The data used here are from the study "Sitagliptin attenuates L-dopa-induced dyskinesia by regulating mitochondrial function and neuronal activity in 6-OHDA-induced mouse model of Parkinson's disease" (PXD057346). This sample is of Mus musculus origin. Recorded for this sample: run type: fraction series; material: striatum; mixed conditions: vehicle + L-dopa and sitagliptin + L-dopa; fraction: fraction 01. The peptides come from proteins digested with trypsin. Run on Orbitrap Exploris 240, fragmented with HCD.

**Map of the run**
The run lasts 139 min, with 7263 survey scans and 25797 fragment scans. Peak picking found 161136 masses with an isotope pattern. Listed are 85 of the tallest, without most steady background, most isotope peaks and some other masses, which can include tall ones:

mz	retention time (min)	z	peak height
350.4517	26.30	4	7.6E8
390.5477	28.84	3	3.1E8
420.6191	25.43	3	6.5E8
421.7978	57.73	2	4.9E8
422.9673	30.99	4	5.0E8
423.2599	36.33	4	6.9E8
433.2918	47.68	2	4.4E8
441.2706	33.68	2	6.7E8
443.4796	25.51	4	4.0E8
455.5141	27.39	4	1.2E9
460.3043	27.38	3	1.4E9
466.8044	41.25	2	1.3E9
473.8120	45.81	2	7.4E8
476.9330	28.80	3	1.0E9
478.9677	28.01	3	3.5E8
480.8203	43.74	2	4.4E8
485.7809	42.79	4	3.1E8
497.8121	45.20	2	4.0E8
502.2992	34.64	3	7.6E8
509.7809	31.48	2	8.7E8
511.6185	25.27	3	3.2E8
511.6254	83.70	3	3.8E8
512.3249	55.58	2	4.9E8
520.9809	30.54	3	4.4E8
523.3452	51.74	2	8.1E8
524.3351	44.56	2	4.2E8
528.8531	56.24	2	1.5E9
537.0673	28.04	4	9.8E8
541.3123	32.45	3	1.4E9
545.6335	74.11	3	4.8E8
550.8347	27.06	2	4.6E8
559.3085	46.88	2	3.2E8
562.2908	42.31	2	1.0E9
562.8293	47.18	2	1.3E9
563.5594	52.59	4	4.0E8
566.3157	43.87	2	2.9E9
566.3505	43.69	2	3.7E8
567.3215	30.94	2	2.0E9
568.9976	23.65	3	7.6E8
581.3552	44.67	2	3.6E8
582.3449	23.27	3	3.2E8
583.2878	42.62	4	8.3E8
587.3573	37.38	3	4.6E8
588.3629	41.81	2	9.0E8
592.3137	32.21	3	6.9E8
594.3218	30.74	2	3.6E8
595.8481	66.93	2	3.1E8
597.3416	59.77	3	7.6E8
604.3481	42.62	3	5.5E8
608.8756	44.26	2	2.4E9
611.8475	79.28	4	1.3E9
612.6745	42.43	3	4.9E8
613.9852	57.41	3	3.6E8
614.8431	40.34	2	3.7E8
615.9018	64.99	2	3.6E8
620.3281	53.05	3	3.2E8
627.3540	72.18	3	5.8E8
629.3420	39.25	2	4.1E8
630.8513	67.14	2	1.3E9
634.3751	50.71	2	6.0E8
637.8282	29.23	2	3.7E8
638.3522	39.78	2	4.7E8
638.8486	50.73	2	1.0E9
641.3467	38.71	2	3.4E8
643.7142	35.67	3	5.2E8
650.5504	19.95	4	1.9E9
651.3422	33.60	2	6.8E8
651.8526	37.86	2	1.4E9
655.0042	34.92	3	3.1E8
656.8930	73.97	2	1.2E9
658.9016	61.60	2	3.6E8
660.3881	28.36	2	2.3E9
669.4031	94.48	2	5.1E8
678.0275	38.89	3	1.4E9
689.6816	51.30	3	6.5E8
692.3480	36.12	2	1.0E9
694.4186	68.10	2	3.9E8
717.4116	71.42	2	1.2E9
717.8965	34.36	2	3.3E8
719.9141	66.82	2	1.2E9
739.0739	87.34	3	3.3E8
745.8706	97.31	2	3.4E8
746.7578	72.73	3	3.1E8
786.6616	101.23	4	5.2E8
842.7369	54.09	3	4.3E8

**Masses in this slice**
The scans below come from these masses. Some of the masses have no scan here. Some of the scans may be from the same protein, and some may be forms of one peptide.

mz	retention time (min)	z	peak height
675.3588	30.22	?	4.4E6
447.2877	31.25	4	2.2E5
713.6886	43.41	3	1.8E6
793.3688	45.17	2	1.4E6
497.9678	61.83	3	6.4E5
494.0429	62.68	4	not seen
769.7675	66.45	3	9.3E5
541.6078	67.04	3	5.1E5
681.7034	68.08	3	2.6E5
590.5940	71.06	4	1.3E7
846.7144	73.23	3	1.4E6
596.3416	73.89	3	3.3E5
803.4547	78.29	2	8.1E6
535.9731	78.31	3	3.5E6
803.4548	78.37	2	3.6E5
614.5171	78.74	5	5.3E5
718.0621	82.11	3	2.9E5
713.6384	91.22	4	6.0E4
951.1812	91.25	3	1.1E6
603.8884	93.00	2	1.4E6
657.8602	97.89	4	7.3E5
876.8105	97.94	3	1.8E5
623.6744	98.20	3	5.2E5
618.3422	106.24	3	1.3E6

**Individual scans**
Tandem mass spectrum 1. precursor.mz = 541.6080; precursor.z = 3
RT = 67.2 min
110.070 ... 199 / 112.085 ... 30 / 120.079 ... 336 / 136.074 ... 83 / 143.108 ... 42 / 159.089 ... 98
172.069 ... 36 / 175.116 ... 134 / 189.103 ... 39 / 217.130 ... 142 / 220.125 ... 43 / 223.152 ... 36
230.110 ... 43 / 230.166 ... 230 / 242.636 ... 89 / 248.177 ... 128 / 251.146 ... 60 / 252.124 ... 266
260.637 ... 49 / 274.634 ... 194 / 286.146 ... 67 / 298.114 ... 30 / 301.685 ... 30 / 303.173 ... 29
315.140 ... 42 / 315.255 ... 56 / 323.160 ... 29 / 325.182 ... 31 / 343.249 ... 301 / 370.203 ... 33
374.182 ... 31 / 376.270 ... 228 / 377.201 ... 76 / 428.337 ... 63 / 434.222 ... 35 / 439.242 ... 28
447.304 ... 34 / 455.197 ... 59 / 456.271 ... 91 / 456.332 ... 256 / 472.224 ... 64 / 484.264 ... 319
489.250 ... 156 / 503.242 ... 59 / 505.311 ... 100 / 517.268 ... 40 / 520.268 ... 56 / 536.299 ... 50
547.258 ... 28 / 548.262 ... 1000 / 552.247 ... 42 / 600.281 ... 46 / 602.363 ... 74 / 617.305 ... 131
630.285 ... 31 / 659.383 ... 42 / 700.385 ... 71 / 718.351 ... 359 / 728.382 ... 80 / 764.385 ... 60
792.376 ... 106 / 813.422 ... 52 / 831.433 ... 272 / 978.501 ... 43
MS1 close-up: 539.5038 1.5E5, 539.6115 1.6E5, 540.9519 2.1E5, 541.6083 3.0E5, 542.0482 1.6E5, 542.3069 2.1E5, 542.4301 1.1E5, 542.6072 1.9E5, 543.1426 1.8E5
Ion assignments:
175.116  y1 +R
303.173  y2 +Q
489.250  y3 +W
617.305  y4 +Q
718.351  y5 +T
831.433  y6 +L
978.501  y7 +F
377.201  b1 +(tmt)-M(ox)
434.222  b2 +G
548.262  b3 +N
792.376  b5 +PF
286.146  y2-NH3
472.224  y3-NH3
600.281  y4-NH3
813.422  y6-H2O
484.264  b3-CH4SO
728.382  b5-CH4SO
520.268  a3
764.385  a5
172.069  int GN
230.110  int TQ
315.140  int QW
112.085  R-NH3 immonium
120.079  F immonium
159.089  W immonium
230.166  cleaved tag
Peptide: (tmt)-M(ox)GNPFLTQWQR
Estimated probability: 99%
From: Beta-adrenergic receptor kinase 1 (Grk2, Q99MK8)

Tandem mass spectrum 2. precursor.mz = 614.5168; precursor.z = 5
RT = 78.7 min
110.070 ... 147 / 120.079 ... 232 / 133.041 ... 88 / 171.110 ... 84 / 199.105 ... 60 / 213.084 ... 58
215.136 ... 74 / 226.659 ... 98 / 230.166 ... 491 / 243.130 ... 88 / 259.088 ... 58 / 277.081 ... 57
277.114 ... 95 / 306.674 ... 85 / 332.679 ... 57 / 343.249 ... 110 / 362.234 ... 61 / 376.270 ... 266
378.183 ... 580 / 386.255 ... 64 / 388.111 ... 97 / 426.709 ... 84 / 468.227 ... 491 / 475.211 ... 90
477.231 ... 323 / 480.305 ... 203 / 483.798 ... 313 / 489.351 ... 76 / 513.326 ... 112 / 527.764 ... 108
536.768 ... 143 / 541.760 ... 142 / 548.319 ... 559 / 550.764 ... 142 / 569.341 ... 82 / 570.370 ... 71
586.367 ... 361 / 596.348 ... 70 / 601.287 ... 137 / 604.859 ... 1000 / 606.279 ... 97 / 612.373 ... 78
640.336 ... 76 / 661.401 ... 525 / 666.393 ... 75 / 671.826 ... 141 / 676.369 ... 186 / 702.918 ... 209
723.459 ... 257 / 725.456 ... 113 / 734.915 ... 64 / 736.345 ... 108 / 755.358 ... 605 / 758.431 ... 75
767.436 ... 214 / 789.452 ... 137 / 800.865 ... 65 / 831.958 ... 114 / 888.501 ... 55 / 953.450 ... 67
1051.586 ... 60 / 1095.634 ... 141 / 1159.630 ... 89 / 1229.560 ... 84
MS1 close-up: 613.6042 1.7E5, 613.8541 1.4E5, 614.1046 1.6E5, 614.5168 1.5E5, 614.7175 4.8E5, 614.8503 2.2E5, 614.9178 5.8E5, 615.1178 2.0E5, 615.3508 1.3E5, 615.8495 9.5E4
Ion assignments:
376.270  y1 +K(tmt)
513.326  y2 +H
723.459  y4 +PL
362.234  y4++
483.798  y6++ +SR
1095.634  y7 +E
548.319  y7++
604.859  y8++ +L
661.401  y9++ +I
734.915  y10++ +M(ox)
343.249  b1 +(tmt)-L
480.305  b2 +H
640.336  b3 +C(cam)
755.358  b4 +D
378.183  b4++
426.709  b5++ +P
953.450  b6 +T
477.231  b6++
550.764  b7++ +F
1229.560  b8 +E
671.826  b9++ +L
736.345  b10++ +E
800.865  b11++ +E
596.348  y8-NH3++
702.918  y10-CH4SO++
468.227  b6-H2O++
541.760  b7-H2O++
606.279  b8-H2O++
171.110  int PT-CO
199.105  int PT
213.084  int DP
215.136  int EL-CO
243.130  int EL
259.088  int EE
277.081  int EM(ox)
277.114  int FE
475.211  int PTFE
110.070  H immonium
120.079  F immonium
133.041  C(cam) immonium
230.166  cleaved tag
Peptide: (tmt)-LHC(cam)DPTFELEEM(ox)ILESRPLHK(tmt)
Estimated probability: 99%
From: Serine/threonine-protein kinase 32C (Stk32c, Q8QZV4)

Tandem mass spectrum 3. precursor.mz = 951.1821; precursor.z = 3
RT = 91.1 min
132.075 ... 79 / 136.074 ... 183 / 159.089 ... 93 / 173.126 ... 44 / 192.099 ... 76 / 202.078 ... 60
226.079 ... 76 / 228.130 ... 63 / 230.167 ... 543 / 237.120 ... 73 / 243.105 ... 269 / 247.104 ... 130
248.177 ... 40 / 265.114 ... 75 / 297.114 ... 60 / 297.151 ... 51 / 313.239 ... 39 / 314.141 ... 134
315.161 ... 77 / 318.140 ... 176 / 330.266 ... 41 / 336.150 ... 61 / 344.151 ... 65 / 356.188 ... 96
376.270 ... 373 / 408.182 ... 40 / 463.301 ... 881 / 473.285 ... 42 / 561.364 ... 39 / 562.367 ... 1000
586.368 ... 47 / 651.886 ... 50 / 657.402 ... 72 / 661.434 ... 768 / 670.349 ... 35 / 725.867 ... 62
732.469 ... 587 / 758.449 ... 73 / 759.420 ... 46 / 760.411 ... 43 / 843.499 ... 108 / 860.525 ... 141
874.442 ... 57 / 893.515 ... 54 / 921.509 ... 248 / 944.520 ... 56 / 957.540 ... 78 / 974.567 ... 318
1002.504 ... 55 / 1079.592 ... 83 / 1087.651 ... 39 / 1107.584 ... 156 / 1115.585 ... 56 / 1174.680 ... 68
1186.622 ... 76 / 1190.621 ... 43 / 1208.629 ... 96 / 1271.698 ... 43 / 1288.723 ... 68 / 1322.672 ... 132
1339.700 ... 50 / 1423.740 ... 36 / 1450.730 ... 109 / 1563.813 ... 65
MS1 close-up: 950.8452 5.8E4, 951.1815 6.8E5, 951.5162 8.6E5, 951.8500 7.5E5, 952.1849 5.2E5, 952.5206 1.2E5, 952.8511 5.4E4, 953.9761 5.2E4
Ion assignments:
376.270  y1 +K(tmt)
463.301  y2 +S
562.367  y3 +V
661.434  y4 +V
732.469  y5 +A
860.525  y6 +Q
974.567  y7 +N
1087.651  y8 +L
1174.680  y9 +S
1288.723  y10 +N
265.114  b2 +YT
336.150  b3 +A
921.509  b6 +LDK(tmt)
1107.584  b7 +W
1208.629  b8 +T
1322.672  b9 +N
1450.730  b10 +Q
725.867  b10++
1563.813  b11 +L
843.499  y6-NH3
957.540  y7-NH3
1271.698  y10-NH3
247.104  b2-H2O
318.140  b3-H2O
1190.621  b8-H2O
237.120  a2
893.515  a6
1079.592  a7
202.078  int NS
228.130  int LN
243.105  int NQ
297.151  int LNS-H2O
314.141  int NQA
315.161  int LNS
344.151  int TNQ
356.188  int NQL
473.285  int DK(tmt)
586.368  int LDK(tmt)
657.402  int ALDK(tmt)
759.420  int K(tmt)WTN
760.411  int DK(tmt)WT
136.074  Y immonium
159.089  W immonium
230.167  cleaved tag
Peptide: YTALDK(tmt)WTNQLNSLNQAVVSK(tmt)
Estimated probability: 99%
From: COP9 signalosome complex subunit 2 (Cops2, P61202)

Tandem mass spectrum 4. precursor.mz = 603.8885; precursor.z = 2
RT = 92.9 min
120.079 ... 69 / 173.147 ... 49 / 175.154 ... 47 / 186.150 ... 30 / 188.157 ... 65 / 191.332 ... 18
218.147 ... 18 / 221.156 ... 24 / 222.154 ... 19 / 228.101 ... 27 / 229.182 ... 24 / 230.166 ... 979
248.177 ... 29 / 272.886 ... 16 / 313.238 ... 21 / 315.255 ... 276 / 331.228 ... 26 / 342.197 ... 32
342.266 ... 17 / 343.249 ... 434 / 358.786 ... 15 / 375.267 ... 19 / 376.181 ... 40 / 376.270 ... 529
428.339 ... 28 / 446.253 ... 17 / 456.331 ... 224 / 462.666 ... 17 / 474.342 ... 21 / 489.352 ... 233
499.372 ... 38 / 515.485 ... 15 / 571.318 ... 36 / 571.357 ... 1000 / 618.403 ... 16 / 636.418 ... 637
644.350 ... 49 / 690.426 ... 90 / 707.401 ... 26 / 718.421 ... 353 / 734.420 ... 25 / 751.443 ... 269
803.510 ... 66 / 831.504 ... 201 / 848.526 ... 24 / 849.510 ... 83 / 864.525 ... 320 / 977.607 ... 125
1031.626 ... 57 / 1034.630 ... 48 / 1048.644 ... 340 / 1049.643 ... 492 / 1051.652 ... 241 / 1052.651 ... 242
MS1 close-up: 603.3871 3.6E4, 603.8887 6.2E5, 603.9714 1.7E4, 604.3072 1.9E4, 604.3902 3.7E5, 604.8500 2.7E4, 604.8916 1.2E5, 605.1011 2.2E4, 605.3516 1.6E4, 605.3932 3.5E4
Ion assignments: no ion series assigned
Peptide: no reliable match

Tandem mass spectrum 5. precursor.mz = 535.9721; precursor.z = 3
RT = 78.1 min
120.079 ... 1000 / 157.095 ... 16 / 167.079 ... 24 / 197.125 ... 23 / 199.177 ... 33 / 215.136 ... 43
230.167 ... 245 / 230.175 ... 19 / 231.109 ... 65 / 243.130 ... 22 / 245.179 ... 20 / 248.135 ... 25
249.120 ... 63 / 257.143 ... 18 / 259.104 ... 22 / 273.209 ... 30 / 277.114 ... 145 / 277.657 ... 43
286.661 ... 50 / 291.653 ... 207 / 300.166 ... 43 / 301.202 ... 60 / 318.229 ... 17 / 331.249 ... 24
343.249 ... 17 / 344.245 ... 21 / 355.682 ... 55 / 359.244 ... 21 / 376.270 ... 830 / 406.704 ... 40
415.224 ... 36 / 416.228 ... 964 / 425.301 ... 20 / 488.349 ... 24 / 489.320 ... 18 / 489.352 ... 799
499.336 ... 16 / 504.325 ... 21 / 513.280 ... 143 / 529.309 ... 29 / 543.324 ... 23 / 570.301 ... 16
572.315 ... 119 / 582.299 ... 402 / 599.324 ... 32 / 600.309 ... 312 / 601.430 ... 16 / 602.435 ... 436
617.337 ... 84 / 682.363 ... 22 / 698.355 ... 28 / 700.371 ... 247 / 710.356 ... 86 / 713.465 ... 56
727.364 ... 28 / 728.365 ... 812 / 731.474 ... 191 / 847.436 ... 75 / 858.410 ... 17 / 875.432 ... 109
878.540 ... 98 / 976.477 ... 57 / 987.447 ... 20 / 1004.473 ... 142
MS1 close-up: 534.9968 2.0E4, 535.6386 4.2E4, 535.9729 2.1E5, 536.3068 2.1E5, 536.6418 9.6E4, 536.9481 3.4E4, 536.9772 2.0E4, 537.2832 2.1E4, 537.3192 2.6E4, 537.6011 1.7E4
Ion assignments:
376.270  y1 +K(tmt)
489.352  y2 +L
245.179  y2++
602.435  y3 +L
731.474  y4 +E
878.540  y5 +F
301.202  b1 +(tmt)-A
416.228  b2 +D
513.280  b3 +P
600.309  b4 +S
728.365  b5 +Q
875.432  b6 +F
1004.473  b7 +E
359.244  y1-NH3
713.465  y4-H2O
582.299  b4-H2O
710.356  b5-H2O
858.410  b6-NH3
987.447  b7-NH3
273.209  a1
572.315  a4
700.371  a5
847.436  a6
976.477  a7
215.136  int EL-CO
243.130  int EL
249.120  int FE-CO
259.104  int FE-H2O
277.114  int FE
120.079  F immonium
230.167  cleaved tag
Peptide: (tmt)-ADPSQFELLK(tmt)
Estimated probability: 99%
From: Ribosomal protein S6 kinase alpha-1 (Rps6ka1, P18653) (or a close relative)

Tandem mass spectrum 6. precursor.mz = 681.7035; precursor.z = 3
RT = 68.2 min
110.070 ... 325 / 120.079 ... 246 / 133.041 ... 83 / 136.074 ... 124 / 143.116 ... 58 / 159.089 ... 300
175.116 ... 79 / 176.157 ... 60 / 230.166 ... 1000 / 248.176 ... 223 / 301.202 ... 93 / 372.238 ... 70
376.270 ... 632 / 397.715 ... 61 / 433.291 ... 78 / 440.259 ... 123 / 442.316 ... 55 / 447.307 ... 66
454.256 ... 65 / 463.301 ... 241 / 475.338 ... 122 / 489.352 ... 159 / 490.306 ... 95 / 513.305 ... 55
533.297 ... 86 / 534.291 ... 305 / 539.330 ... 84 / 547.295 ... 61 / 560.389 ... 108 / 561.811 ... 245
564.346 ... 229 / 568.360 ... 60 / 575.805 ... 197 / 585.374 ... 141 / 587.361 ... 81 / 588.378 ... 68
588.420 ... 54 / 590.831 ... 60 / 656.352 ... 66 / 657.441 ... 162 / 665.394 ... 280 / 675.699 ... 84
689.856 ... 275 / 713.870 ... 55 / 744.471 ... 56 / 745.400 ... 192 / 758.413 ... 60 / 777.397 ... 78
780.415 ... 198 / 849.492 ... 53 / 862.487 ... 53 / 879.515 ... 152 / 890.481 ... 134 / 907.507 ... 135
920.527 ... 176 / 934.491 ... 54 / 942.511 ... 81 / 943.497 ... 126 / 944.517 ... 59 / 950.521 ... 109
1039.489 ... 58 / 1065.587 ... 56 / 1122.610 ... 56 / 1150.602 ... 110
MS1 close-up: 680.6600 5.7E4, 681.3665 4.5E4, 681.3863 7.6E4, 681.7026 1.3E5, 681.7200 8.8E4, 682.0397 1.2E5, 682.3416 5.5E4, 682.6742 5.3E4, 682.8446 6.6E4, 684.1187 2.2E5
Ion assignments:
376.270  y1 +K(tmt)
463.301  y2 +S
564.346  y3 +T
665.394  y4 +T
780.415  y5 +D
950.521  y7 +GL
397.715  b5++
907.507  b6 +L
454.256  b6++
547.295  b7++ +W
1150.602  b8 +G
575.805  b8++
689.856  b10++ +LD
777.397  b5-NH3
890.481  b6-NH3
879.515  a6
1122.610  a8
675.699  precursor-H2O+++
120.079  F immonium
159.089  W immonium
230.166  cleaved tag
Peptide: (tmt)-SRFSSLWGLDTTSK(tmt)
Estimated probability: 99%
From: Rho guanine nucleotide exchange factor TIAM1 (Tiam1, Q60610)

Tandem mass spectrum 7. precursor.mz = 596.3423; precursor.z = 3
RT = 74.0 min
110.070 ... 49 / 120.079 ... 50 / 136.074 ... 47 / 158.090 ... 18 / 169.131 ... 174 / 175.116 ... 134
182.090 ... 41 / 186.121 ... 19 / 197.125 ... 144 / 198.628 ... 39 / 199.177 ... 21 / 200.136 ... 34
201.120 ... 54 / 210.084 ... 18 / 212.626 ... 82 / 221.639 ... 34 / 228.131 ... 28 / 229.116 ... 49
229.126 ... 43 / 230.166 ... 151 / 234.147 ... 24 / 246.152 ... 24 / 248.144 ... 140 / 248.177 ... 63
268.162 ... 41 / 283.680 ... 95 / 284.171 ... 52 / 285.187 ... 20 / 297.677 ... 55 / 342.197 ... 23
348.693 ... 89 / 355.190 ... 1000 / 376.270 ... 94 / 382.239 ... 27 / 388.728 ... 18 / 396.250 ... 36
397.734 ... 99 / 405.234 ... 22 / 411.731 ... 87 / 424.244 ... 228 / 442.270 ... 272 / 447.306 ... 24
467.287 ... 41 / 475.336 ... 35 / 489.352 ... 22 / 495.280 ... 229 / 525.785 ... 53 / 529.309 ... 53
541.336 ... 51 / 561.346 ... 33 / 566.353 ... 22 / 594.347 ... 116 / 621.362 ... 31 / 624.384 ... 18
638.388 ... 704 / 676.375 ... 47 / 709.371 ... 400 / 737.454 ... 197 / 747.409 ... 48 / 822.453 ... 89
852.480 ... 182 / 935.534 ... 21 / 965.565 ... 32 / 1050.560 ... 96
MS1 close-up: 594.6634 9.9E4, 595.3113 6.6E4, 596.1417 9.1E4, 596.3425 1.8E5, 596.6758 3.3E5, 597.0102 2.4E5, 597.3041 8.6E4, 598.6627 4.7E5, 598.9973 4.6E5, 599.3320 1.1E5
Ion assignments:
175.116  y1 +R
246.152  y2 +A
442.270  y4 +PV
221.639  y4++
541.336  y5 +V
638.388  y6 +P
737.454  y7 +V
852.480  y8 +D
965.565  y9 +L
424.244  b2 +(tmt)-GH
212.626  b2++
495.280  b3 +A
248.144  b3++
594.347  b4 +V
297.677  b4++
709.371  b5 +N(deam)
355.190  b5++
822.453  b6 +L
411.731  b6++
935.534  b7 +L
1050.560  b8 +D
525.785  b8++
158.090  y1-NH3
229.126  y2-NH3
621.362  y6-NH3
396.250  a2
467.287  a3
566.353  a4
169.131  int VP-CO
197.125  int VP
201.120  int N(deam)L-CO
229.116  int N(deam)L
268.162  int PVA
342.197  int N(deam)LL
110.070  H immonium
230.166  cleaved tag
Peptide: (tmt)-GHAVN(deam)LLDVPVPVAR
Estimated probability: 99%
From: Dynamin-1-like protein (Dnm1l, Q8K1M6)

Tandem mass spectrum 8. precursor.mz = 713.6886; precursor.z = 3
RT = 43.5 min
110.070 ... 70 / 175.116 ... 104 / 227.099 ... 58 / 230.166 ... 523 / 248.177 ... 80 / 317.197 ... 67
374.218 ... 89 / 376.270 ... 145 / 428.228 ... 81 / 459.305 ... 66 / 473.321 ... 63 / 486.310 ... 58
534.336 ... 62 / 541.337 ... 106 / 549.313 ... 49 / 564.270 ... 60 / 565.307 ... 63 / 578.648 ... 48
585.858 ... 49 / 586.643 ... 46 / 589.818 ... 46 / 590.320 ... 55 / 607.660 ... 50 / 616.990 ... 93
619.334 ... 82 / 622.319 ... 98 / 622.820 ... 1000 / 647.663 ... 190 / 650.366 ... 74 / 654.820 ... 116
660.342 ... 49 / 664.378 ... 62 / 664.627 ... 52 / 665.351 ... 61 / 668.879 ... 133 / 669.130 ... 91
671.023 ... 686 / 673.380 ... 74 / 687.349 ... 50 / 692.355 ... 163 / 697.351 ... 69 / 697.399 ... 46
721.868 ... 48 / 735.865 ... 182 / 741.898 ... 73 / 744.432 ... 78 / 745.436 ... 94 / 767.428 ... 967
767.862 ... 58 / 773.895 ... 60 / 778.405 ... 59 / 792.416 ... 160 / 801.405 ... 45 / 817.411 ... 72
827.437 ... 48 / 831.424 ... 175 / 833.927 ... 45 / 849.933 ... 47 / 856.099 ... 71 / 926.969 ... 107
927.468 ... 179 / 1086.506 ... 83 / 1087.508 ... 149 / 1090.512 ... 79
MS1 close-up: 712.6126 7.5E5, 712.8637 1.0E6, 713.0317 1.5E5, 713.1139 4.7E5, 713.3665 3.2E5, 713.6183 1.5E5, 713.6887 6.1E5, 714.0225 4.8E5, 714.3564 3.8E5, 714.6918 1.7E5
Ion assignments:
175.116  y1 +R
831.424  y7
773.895  y11++
654.820  b7++
767.862  b9++ +PE
541.337  y5-CH4SO
767.428  y7-CH4SO
741.898  y11-CH4SO++
428.228  b2-CH4SO
692.355  precursor-CH4SO+++
230.166  cleaved tag
Peptide: (tmt)-M(ox)DTNK(tmt)EDPELM(ox)LGR
Estimated probability: 90%
From: Serine/threonine-protein kinase mTOR (Mtor, Q9JLN9)

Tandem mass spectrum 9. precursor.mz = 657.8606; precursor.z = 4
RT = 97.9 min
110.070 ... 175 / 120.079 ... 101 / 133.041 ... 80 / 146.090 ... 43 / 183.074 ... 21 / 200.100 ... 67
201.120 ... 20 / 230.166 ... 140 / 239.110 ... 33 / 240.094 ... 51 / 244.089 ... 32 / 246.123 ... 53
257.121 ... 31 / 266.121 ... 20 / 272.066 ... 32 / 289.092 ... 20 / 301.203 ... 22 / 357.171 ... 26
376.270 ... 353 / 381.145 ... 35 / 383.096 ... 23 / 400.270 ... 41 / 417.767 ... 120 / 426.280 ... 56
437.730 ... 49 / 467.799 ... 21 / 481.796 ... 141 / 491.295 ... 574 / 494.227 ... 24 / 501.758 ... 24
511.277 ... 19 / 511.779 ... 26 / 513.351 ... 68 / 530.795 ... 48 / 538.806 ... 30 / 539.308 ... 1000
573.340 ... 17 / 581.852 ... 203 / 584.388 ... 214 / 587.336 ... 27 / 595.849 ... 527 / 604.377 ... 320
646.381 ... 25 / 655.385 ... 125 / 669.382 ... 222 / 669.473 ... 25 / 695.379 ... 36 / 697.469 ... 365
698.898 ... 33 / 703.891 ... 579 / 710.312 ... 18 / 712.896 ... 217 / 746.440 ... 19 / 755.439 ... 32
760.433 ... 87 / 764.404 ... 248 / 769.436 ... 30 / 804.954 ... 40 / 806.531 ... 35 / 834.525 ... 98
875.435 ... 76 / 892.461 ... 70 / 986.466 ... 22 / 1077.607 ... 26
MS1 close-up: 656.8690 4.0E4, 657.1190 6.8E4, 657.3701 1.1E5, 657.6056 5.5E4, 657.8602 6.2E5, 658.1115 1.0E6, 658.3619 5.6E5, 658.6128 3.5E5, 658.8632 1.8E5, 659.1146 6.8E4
Ion assignments:
376.270  y1 +K(tmt)
491.295  y2 +D
604.377  y3 +I
764.404  y4 +C(cam)
892.461  y5 +Q
301.203  b1 +(tmt)-A
400.270  b2 +V
513.351  b3 +L
584.388  b4 +A
697.469  b5 +L
834.525  b6 +H
417.767  b6++
481.796  b7++ +Q
1077.607  b8 +D
539.308  b8++
595.849  b9++ +L
669.382  b10++ +F
712.896  b11++ +S
769.436  b12++ +L
804.954  b13++ +A
875.435  y5-NH3
437.730  y5-H2O++
501.758  y6-H2O++
530.795  b8-NH3++
587.336  b9-NH3++
703.891  b11-H2O++
760.433  b12-H2O++
669.473  a5
806.531  a6
200.100  int AQ
201.120  int SL
244.089  int QD
257.121  int QQ
266.121  int HQ
289.092  int QC(cam)
357.171  int QDL
381.145  int HQD
494.227  int LHQD
110.070  H immonium
120.079  F immonium
133.041  C(cam) immonium
230.166  cleaved tag
Peptide: (tmt)-AVLALHQDLFSLAQQC(cam)IDK(tmt)
Estimated probability: 99%
From: Serine/threonine-protein kinase mTOR (Mtor, Q9JLN9)

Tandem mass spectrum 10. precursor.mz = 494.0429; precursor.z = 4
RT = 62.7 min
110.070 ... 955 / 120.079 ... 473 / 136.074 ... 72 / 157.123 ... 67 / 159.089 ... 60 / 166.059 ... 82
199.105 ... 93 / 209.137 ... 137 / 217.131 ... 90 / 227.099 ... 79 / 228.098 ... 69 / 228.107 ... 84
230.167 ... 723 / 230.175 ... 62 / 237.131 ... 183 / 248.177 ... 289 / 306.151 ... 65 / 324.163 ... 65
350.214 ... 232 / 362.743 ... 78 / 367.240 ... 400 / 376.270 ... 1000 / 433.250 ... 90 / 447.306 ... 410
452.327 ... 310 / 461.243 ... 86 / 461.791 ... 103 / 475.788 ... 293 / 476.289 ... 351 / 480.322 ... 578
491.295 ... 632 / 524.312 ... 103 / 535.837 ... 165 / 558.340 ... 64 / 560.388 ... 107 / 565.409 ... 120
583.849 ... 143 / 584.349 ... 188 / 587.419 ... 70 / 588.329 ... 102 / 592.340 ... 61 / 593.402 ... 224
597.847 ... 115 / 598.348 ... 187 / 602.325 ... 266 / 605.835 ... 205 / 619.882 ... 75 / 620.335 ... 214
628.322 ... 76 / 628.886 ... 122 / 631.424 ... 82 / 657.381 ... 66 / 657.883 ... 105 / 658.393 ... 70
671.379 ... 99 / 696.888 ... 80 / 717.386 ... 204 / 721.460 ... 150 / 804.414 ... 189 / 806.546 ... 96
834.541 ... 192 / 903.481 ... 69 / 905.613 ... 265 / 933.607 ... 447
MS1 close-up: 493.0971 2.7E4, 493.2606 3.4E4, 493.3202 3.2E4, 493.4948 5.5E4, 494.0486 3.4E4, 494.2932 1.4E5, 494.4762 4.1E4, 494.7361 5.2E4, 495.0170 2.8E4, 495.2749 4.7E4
Ion assignments:
376.270  y1 +K(tmt)
491.295  y2 +D
620.335  y3 +E
717.386  y4 +P
804.414  y5 +S
903.481  y6 +V
367.240  b3 +RPL
480.322  b4 +I
593.402  b5 +L
721.460  b6 +Q
834.541  b7 +L
933.607  b8 +V
535.837  b9++ +H
628.886  b11++ +VS
602.325  y3-H2O
237.131  b2-NH3
350.214  b3-NH3
619.882  b11-H2O++
452.327  a4
565.409  a5
806.546  a7
905.613  a8
199.105  int PE-CO
227.099  int PE
306.151  int HVS-H2O
324.163  int HVS
110.070  H immonium
230.167  cleaved tag
Peptide: RPLILQLVHVSPEDK(tmt)
Estimated probability: 99%
From: Dynamin-1-like protein (Dnm1l, Q8K1M6)

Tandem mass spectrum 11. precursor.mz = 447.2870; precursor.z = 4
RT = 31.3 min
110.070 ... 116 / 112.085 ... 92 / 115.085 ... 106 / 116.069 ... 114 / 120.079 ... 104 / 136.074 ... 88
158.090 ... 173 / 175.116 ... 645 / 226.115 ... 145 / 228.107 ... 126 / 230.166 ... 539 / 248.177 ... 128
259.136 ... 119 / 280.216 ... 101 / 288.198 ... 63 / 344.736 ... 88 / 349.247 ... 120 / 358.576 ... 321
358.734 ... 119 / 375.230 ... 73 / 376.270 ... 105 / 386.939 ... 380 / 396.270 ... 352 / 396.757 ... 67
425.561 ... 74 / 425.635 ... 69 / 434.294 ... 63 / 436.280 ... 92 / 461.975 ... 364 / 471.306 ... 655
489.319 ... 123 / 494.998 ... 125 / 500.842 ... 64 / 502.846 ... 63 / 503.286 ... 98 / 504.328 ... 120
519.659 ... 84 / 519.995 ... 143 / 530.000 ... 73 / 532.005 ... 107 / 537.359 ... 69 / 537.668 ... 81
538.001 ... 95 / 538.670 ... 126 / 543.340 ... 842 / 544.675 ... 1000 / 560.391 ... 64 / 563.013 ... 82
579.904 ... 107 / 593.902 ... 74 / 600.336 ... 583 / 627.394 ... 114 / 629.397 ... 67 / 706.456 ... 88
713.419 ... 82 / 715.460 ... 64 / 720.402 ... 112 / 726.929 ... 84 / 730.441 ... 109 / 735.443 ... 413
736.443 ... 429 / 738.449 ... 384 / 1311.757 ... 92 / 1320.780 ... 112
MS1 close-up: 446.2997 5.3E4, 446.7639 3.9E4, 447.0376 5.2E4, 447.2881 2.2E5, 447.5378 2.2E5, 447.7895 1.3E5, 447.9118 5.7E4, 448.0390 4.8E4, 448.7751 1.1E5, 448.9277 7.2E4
Ion assignments:
175.116  y1 +R
375.230  y3 +VT
503.286  y4 +Q
600.336  y5 +P
713.419  y6 +L
358.734  b2++ +(tmt)-K(tmt)E
537.359  b3++ +K(tmt)
358.576  b3+++
593.902  b4++ +L
396.270  b4+++
706.456  b6++ +PQ
471.306  b6+++
504.328  b7+++ +V
158.090  y1-NH3
259.136  y2-NH3
112.085  R-NH3 immonium
230.166  cleaved tag
Peptide: (tmt)-K(tmt)EK(tmt)LPQVTR
Estimated probability: 99%
From: Actin-like protein 6A (Actl6a, Q9Z2N8)

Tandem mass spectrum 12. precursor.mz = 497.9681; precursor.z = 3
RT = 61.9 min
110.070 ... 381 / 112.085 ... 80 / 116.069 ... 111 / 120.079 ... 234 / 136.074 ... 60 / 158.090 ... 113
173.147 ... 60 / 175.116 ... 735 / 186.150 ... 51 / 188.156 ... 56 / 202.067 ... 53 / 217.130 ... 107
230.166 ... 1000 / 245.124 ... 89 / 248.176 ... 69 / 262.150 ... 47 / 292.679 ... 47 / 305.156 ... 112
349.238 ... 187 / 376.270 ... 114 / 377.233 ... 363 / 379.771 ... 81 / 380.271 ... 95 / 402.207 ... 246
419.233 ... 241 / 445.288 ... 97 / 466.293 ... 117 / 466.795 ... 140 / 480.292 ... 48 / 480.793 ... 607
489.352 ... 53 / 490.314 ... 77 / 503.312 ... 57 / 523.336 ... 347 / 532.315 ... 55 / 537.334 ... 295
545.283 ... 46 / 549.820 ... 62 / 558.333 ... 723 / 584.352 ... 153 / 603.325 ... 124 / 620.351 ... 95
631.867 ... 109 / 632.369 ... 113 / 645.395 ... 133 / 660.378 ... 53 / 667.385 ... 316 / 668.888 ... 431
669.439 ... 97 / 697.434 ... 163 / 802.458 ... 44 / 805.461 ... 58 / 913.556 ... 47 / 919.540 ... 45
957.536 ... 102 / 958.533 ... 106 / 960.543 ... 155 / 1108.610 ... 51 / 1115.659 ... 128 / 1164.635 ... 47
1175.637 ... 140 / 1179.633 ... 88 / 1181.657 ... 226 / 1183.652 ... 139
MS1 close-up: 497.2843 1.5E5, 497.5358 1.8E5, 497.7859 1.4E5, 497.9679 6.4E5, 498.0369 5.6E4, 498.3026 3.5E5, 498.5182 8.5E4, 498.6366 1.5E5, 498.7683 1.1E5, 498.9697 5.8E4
Ion assignments:
175.116  y1 +R
419.233  y3 +PF
532.315  y4 +I
445.288  y5++ +K(tmt)
1115.659  y7 +PE
558.333  y7++
377.233  b1 +(tmt)-F
603.325  b3 +PE
480.793  b4++ +K(tmt)
537.334  b5++ +I
158.090  y1-NH3
305.156  y2-NH3
402.207  y3-NH3
549.820  y7-NH3++
349.238  a1
217.130  int PF-CO
245.124  int PF
584.352  int PEK(tmt)
697.434  int PEK(tmt)I
112.085  R-NH3 immonium
120.079  F immonium
230.166  cleaved tag
Peptide: (tmt)-FPEK(tmt)IPFR
Estimated probability: 99%
From: Serine/threonine-protein kinase mTOR (Mtor, Q9JLN9)

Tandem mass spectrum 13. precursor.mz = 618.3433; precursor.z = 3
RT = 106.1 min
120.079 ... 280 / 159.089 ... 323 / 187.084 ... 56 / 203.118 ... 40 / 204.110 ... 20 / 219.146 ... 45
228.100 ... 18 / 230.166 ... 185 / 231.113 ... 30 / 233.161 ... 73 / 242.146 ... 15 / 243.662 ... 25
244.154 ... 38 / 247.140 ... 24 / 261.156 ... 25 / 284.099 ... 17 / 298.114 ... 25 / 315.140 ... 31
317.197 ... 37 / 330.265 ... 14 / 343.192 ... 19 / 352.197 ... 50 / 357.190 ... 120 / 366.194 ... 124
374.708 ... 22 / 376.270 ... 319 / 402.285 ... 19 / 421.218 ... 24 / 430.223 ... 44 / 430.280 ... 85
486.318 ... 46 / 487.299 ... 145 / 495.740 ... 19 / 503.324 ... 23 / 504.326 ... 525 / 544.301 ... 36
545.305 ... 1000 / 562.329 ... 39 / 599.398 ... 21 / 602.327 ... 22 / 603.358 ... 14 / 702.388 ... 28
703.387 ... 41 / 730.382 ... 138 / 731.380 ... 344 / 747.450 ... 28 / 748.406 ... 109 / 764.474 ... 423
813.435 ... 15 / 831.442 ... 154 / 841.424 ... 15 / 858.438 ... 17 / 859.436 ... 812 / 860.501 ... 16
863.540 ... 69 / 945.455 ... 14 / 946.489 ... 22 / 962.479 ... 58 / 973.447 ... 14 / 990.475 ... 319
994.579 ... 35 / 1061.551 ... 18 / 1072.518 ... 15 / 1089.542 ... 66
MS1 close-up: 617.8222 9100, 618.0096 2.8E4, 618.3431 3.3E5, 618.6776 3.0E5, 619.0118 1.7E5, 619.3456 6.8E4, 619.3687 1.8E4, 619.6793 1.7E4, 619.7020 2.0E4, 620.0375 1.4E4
Ion assignments:
376.270  y1 +K(tmt)
504.326  y2 +Q
764.474  y4 +FL
863.540  y5 +V
994.579  y6 +M
317.197  b1 +(tmt)-S
430.280  b2 +L
545.305  b3 +D
731.380  b4 +W
859.436  b5 +Q
990.475  b6 +M
1089.542  b7 +V
486.318  y2-H2O
487.299  y2-NH3
244.154  y2-NH3++
599.398  y3-H2O
747.450  y4-NH3
841.424  b5-H2O
973.447  b6-NH3
1072.518  b7-NH3
402.285  a2
703.387  a4
831.442  a5
962.479  a6
1061.551  a7
203.118  int MV-CO
219.146  int VF-CO
231.113  int MV
233.161  int FL-CO
242.146  int LQ
247.140  int VF
261.156  int FL
315.140  int WQ
120.079  F immonium
159.089  W immonium
230.166  cleaved tag
Peptide: (tmt)-SLDWQMVFLQK(tmt)
Estimated probability: 99%
From: Beta-adrenergic receptor kinase 1 (Grk2, Q99MK8)

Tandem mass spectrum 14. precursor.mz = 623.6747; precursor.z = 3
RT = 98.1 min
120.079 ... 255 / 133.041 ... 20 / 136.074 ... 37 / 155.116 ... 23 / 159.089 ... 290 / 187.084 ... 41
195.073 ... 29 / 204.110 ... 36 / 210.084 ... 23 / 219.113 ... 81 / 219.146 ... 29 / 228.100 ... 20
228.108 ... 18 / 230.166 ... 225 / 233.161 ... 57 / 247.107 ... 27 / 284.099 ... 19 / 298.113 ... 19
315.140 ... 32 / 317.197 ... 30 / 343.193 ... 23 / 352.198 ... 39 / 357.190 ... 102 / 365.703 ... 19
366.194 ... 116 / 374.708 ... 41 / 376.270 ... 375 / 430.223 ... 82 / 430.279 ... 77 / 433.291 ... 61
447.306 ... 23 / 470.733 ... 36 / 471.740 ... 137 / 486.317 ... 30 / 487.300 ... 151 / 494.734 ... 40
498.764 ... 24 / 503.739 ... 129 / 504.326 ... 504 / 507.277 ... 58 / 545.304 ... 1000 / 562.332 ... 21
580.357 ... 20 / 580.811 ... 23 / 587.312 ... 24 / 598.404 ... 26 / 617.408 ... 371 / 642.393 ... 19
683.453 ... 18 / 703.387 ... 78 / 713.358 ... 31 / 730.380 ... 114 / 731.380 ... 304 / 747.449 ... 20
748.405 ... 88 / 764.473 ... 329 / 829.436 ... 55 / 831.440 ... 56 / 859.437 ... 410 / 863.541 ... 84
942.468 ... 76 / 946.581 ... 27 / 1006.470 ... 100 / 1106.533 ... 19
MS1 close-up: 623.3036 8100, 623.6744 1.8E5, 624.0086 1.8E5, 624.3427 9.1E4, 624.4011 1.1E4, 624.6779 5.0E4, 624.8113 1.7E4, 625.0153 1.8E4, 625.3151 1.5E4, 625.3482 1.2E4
Against scan 13, this peptide measures about 15.99 Da heavier. The peaks in common include scan 13's b2, b3, b4, b5, y1, y2, y4 and y5. Shifted by that mass: that scan's b6 to 1006.470.
Ion assignments:
376.270  y1 +K(tmt)
504.326  y2 +Q
617.408  y3 +L
764.473  y4 +F
863.541  y5 +V
317.197  b1 +(tmt)-S
430.279  b2 +L
545.304  b3 +D
731.380  b4 +W
859.437  b5 +Q
1006.470  b6 +M(ox)
486.317  y2-H2O
487.300  y2-NH3
747.449  y4-NH3
946.581  y6-CH4SO
942.468  b6-CH4SO
703.387  a4
831.440  a5
219.113  int M(ox)V-CO
247.107  int M(ox)V
315.140  int WQ
120.079  F immonium
159.089  W immonium
230.166  cleaved tag
Peptide: (tmt)-SLDWQM(ox)VFLQK(tmt)
Estimated probability: 99%
From: Beta-adrenergic receptor kinase 1 (Grk2, Q99MK8)

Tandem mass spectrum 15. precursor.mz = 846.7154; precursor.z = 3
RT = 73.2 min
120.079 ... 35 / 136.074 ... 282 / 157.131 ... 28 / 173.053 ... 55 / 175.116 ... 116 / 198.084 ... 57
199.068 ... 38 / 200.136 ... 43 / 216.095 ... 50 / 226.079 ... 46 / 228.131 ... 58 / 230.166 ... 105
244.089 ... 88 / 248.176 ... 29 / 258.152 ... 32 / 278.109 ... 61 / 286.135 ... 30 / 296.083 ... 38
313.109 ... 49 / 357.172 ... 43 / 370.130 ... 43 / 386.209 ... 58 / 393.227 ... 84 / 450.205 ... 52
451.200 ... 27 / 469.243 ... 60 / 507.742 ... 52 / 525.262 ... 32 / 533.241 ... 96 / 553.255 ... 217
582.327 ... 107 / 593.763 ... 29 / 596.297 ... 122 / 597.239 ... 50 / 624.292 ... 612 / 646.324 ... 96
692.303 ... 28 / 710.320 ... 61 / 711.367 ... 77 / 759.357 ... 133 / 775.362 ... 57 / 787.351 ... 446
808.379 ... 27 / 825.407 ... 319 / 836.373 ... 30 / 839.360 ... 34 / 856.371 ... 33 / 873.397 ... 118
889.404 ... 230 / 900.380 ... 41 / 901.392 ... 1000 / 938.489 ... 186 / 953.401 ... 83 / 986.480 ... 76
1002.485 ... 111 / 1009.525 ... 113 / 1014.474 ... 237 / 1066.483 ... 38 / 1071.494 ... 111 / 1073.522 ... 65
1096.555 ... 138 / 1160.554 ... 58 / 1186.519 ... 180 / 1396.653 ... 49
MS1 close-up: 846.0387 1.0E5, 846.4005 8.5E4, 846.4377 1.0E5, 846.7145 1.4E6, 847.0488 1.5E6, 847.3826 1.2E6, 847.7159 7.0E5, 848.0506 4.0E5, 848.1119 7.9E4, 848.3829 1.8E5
Ion assignments:
175.116  y1 +R
450.205  y3 +QM(ox)
597.239  y4 +M(ox)
710.320  y5 +L
839.360  y6 +E
953.401  y7 +N
1066.483  y8 +I
393.227  b1 +(tmt)-Y
553.255  b2 +C(cam)
624.292  b3 +A
787.351  b4 +Y
901.392  b5 +N
1014.474  b6 +I
1071.494  b7 +G
1186.519  b8 +D
258.152  y2-CH4SO
386.209  y3-CH4SO
533.241  y4-CH4SO
646.324  y5-CH4SO
775.362  y6-CH4SO
889.404  y7-CH4SO
1002.485  y8-CH4SO
1073.522  y9-CH4SO
1160.554  y10-CH4SO
525.262  a2
596.297  a3
759.357  a4
873.397  a5
986.480  a6
173.053  int GD
198.084  int QS-H2O
200.136  int NI-CO
216.095  int QS
228.131  int NI
244.089  int DQ
278.109  int YN
286.135  int IGD
357.172  int INE
136.074  Y immonium
230.166  cleaved tag
Peptide: (tmt)-YC(cam)AYNIGDQSAINELM(ox)QM(ox)R
Estimated probability: 99%
From: Signal recognition particle subunit SRP68 (Srp68, Q8BMA6)

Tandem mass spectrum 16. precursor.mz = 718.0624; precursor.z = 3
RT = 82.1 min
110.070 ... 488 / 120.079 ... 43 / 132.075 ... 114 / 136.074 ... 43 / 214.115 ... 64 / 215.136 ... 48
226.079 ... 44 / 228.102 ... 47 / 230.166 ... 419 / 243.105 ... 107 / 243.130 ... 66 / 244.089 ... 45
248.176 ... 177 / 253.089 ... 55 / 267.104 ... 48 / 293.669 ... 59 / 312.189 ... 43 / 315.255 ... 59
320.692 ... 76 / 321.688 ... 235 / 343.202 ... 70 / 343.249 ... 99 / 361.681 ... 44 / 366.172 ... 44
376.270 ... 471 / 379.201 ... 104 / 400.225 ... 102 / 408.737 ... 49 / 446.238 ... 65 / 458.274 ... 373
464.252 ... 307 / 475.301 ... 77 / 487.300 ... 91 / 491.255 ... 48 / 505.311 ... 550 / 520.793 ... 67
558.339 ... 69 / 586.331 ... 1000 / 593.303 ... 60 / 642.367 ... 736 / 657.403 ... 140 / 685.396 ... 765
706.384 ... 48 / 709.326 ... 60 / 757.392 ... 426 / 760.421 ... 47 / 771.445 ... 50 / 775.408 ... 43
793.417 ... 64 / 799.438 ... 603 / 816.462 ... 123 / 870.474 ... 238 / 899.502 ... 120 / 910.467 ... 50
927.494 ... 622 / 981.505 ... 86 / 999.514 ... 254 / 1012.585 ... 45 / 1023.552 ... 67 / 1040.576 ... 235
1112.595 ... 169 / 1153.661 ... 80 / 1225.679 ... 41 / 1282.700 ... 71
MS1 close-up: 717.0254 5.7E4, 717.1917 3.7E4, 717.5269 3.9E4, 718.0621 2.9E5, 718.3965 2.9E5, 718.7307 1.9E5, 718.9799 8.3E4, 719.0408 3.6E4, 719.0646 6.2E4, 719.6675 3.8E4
Ion assignments:
376.270  y1 +K(tmt)
505.311  y2 +Q(deam)
642.367  y3 +H
321.688  y3++
757.392  y4 +D
379.201  y4++
870.474  y5 +L
999.514  y6 +E
1112.595  y7 +L
1225.679  y8 +L
343.249  b1 +(tmt)-I
458.274  b2 +D
586.331  b3 +Q
685.396  b4 +V
799.438  b5 +N
927.494  b6 +Q
1040.576  b7 +L
1153.661  b8 +L
1282.700  b9 +E
487.300  y2-H2O
981.505  y6-H2O
491.255  y6-H2O++
775.408  y11-NH3++
910.467  b6-NH3
1023.552  b7-NH3
315.255  a1
558.339  a3
657.403  a4
771.445  a5
899.502  a6
1012.585  a7
214.115  int VN
215.136  int LE-CO
243.105  int NQ
243.130  int LE
244.089  int DQ
253.089  int DH
267.104  int HQ(deam)
366.172  int LDH
110.070  H immonium
230.166  cleaved tag
Peptide: (tmt)-IDQVNQLLELDHQ(deam)K(tmt)
Estimated probability: 99%
From: COP9 signalosome complex subunit 2 (Cops2, P61202)

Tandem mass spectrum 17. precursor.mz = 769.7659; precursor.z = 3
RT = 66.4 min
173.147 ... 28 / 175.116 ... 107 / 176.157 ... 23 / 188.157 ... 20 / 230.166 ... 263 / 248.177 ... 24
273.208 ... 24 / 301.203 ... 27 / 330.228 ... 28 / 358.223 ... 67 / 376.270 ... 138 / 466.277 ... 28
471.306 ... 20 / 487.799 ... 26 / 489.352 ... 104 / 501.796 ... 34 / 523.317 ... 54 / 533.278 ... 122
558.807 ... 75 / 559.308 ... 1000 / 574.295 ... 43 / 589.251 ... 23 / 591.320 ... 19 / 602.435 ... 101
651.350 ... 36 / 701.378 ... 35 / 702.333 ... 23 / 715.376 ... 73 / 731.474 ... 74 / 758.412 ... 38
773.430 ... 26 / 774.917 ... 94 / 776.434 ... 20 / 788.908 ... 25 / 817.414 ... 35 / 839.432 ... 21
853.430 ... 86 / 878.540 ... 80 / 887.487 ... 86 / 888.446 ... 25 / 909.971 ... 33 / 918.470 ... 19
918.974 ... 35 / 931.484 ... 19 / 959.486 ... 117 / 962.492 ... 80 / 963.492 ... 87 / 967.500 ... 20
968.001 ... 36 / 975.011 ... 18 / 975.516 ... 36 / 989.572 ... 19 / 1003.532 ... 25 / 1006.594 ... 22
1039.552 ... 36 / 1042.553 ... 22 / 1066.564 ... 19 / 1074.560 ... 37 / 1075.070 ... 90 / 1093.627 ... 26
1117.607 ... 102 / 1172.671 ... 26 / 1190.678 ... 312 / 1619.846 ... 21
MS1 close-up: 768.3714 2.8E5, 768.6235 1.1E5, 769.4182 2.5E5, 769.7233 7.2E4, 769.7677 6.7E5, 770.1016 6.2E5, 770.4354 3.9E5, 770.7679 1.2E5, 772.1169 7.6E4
Relative to scan 5, the neutral mass is about 701.38 Da heavier. Recurring here: that scan's b1, y1, y2, y3, y4 and y5. Moved by the same mass: scan 5's b2 to 1117.607 (b7 here).
Ion assignments:
376.270  y1 +K(tmt)
489.352  y2 +L
602.435  y3 +L
731.474  y4 +E
878.540  y5 +F
1006.594  y6 +Q
1093.627  y7 +S
1190.678  y8 +P
301.203  b1 +(tmt)-A
358.223  b2 +G
574.295  b4 +SE
466.277  b5++ +K(tmt)
501.796  b6++ +A
1117.607  b7 +D
559.308  b7++
651.350  b9++ +PS
715.376  b10++ +Q
788.908  b11++ +F
853.430  b12++ +E
909.971  b13++ +L
989.572  y6-NH3
1172.671  y8-H2O
273.208  a1
330.228  a2
589.251  int PSQFE
702.333  int PSQFEL
230.166  cleaved tag
Peptide: (tmt)-AGSEK(tmt)ADPSQFELLK(tmt)
Estimated probability: 99%
From: Ribosomal protein S6 kinase alpha-1 (Rps6ka1, P18653)

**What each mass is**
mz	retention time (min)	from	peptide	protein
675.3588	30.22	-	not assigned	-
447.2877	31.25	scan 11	(tmt)-K(tmt)EK(tmt)LPQVTR	Actl6a
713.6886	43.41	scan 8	(tmt)-M(ox)DTNK(tmt)EDPELM(ox)LGR	Mtor
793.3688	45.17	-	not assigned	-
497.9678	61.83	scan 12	(tmt)-FPEK(tmt)IPFR	Mtor
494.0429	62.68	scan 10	RPLILQLVHVSPEDK(tmt)	Dnm1l
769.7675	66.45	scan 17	(tmt)-AGSEK(tmt)ADPSQFELLK(tmt)	Rps6ka1
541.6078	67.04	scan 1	(tmt)-M(ox)GNPFLTQWQR	Grk2
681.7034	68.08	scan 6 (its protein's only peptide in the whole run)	(tmt)-SRFSSLWGLDTTSK(tmt)	Tiam1 (rests on one peptide)
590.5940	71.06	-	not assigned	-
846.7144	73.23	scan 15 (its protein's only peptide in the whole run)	(tmt)-YC(cam)AYNIGDQSAINELM(ox)QM(ox)R	Srp68 (rests on one peptide)
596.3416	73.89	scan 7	(tmt)-GHAVN(deam)LLDVPVPVAR	Dnm1l
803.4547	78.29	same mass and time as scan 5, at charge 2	(tmt)-ADPSQFELLK(tmt)	Rps6ka1 (or a close relative)
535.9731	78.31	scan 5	(tmt)-ADPSQFELLK(tmt)	Rps6ka1 (or a close relative)
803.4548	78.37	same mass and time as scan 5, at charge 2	(tmt)-ADPSQFELLK(tmt)	Rps6ka1 (or a close relative)
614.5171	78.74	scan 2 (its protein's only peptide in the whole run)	(tmt)-LHC(cam)DPTFELEEM(ox)ILESRPLHK(tmt)	Stk32c (rests on one peptide)
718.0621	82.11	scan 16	(tmt)-IDQVNQLLELDHQ(deam)K(tmt)	Cops2
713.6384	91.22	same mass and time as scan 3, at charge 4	YTALDK(tmt)WTNQLNSLNQAVVSK(tmt)	Cops2
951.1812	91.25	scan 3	YTALDK(tmt)WTNQLNSLNQAVVSK(tmt)	Cops2
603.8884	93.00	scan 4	not assigned	-
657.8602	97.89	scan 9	(tmt)-AVLALHQDLFSLAQQC(cam)IDK(tmt)	Mtor
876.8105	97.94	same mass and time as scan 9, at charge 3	(tmt)-AVLALHQDLFSLAQQC(cam)IDK(tmt)	Mtor
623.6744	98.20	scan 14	(tmt)-SLDWQM(ox)VFLQK(tmt)	Grk2
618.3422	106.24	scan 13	(tmt)-SLDWQMVFLQK(tmt)	Grk2

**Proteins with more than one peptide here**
- Scans 1, 13 and 14: 2 peptides of Beta-adrenergic receptor kinase 1 (Grk2, Q99MK8). These scans cover residues 455-465 and 568-578 of its 689 residues.
- Scans 3 and 16: 2 peptides of COP9 signalosome complex subunit 2 (Cops2, P61202). These scans cover residues 402-415 and 421-441 of its 443 residues.
- Scans 5 and 17: 2 peptides of Ribosomal protein S6 kinase alpha-1 (Rps6ka1, P18653). These scans cover residues 52-66 of its 724 residues. 1 of the peptides could also come from a close relative.
- Scans 7 and 10: 2 peptides of Dynamin-1-like protein (Dnm1l, Q8K1M6). These scans cover residues 61-75 and 620-634 of its 736 residues.
- Scans 8, 9 and 12: 3 peptides of Serine/threonine-protein kinase mTOR (Mtor, Q9JLN9). These scans cover residues 1467-1480, 1548-1566 and 2371-2378 of its 2549 residues.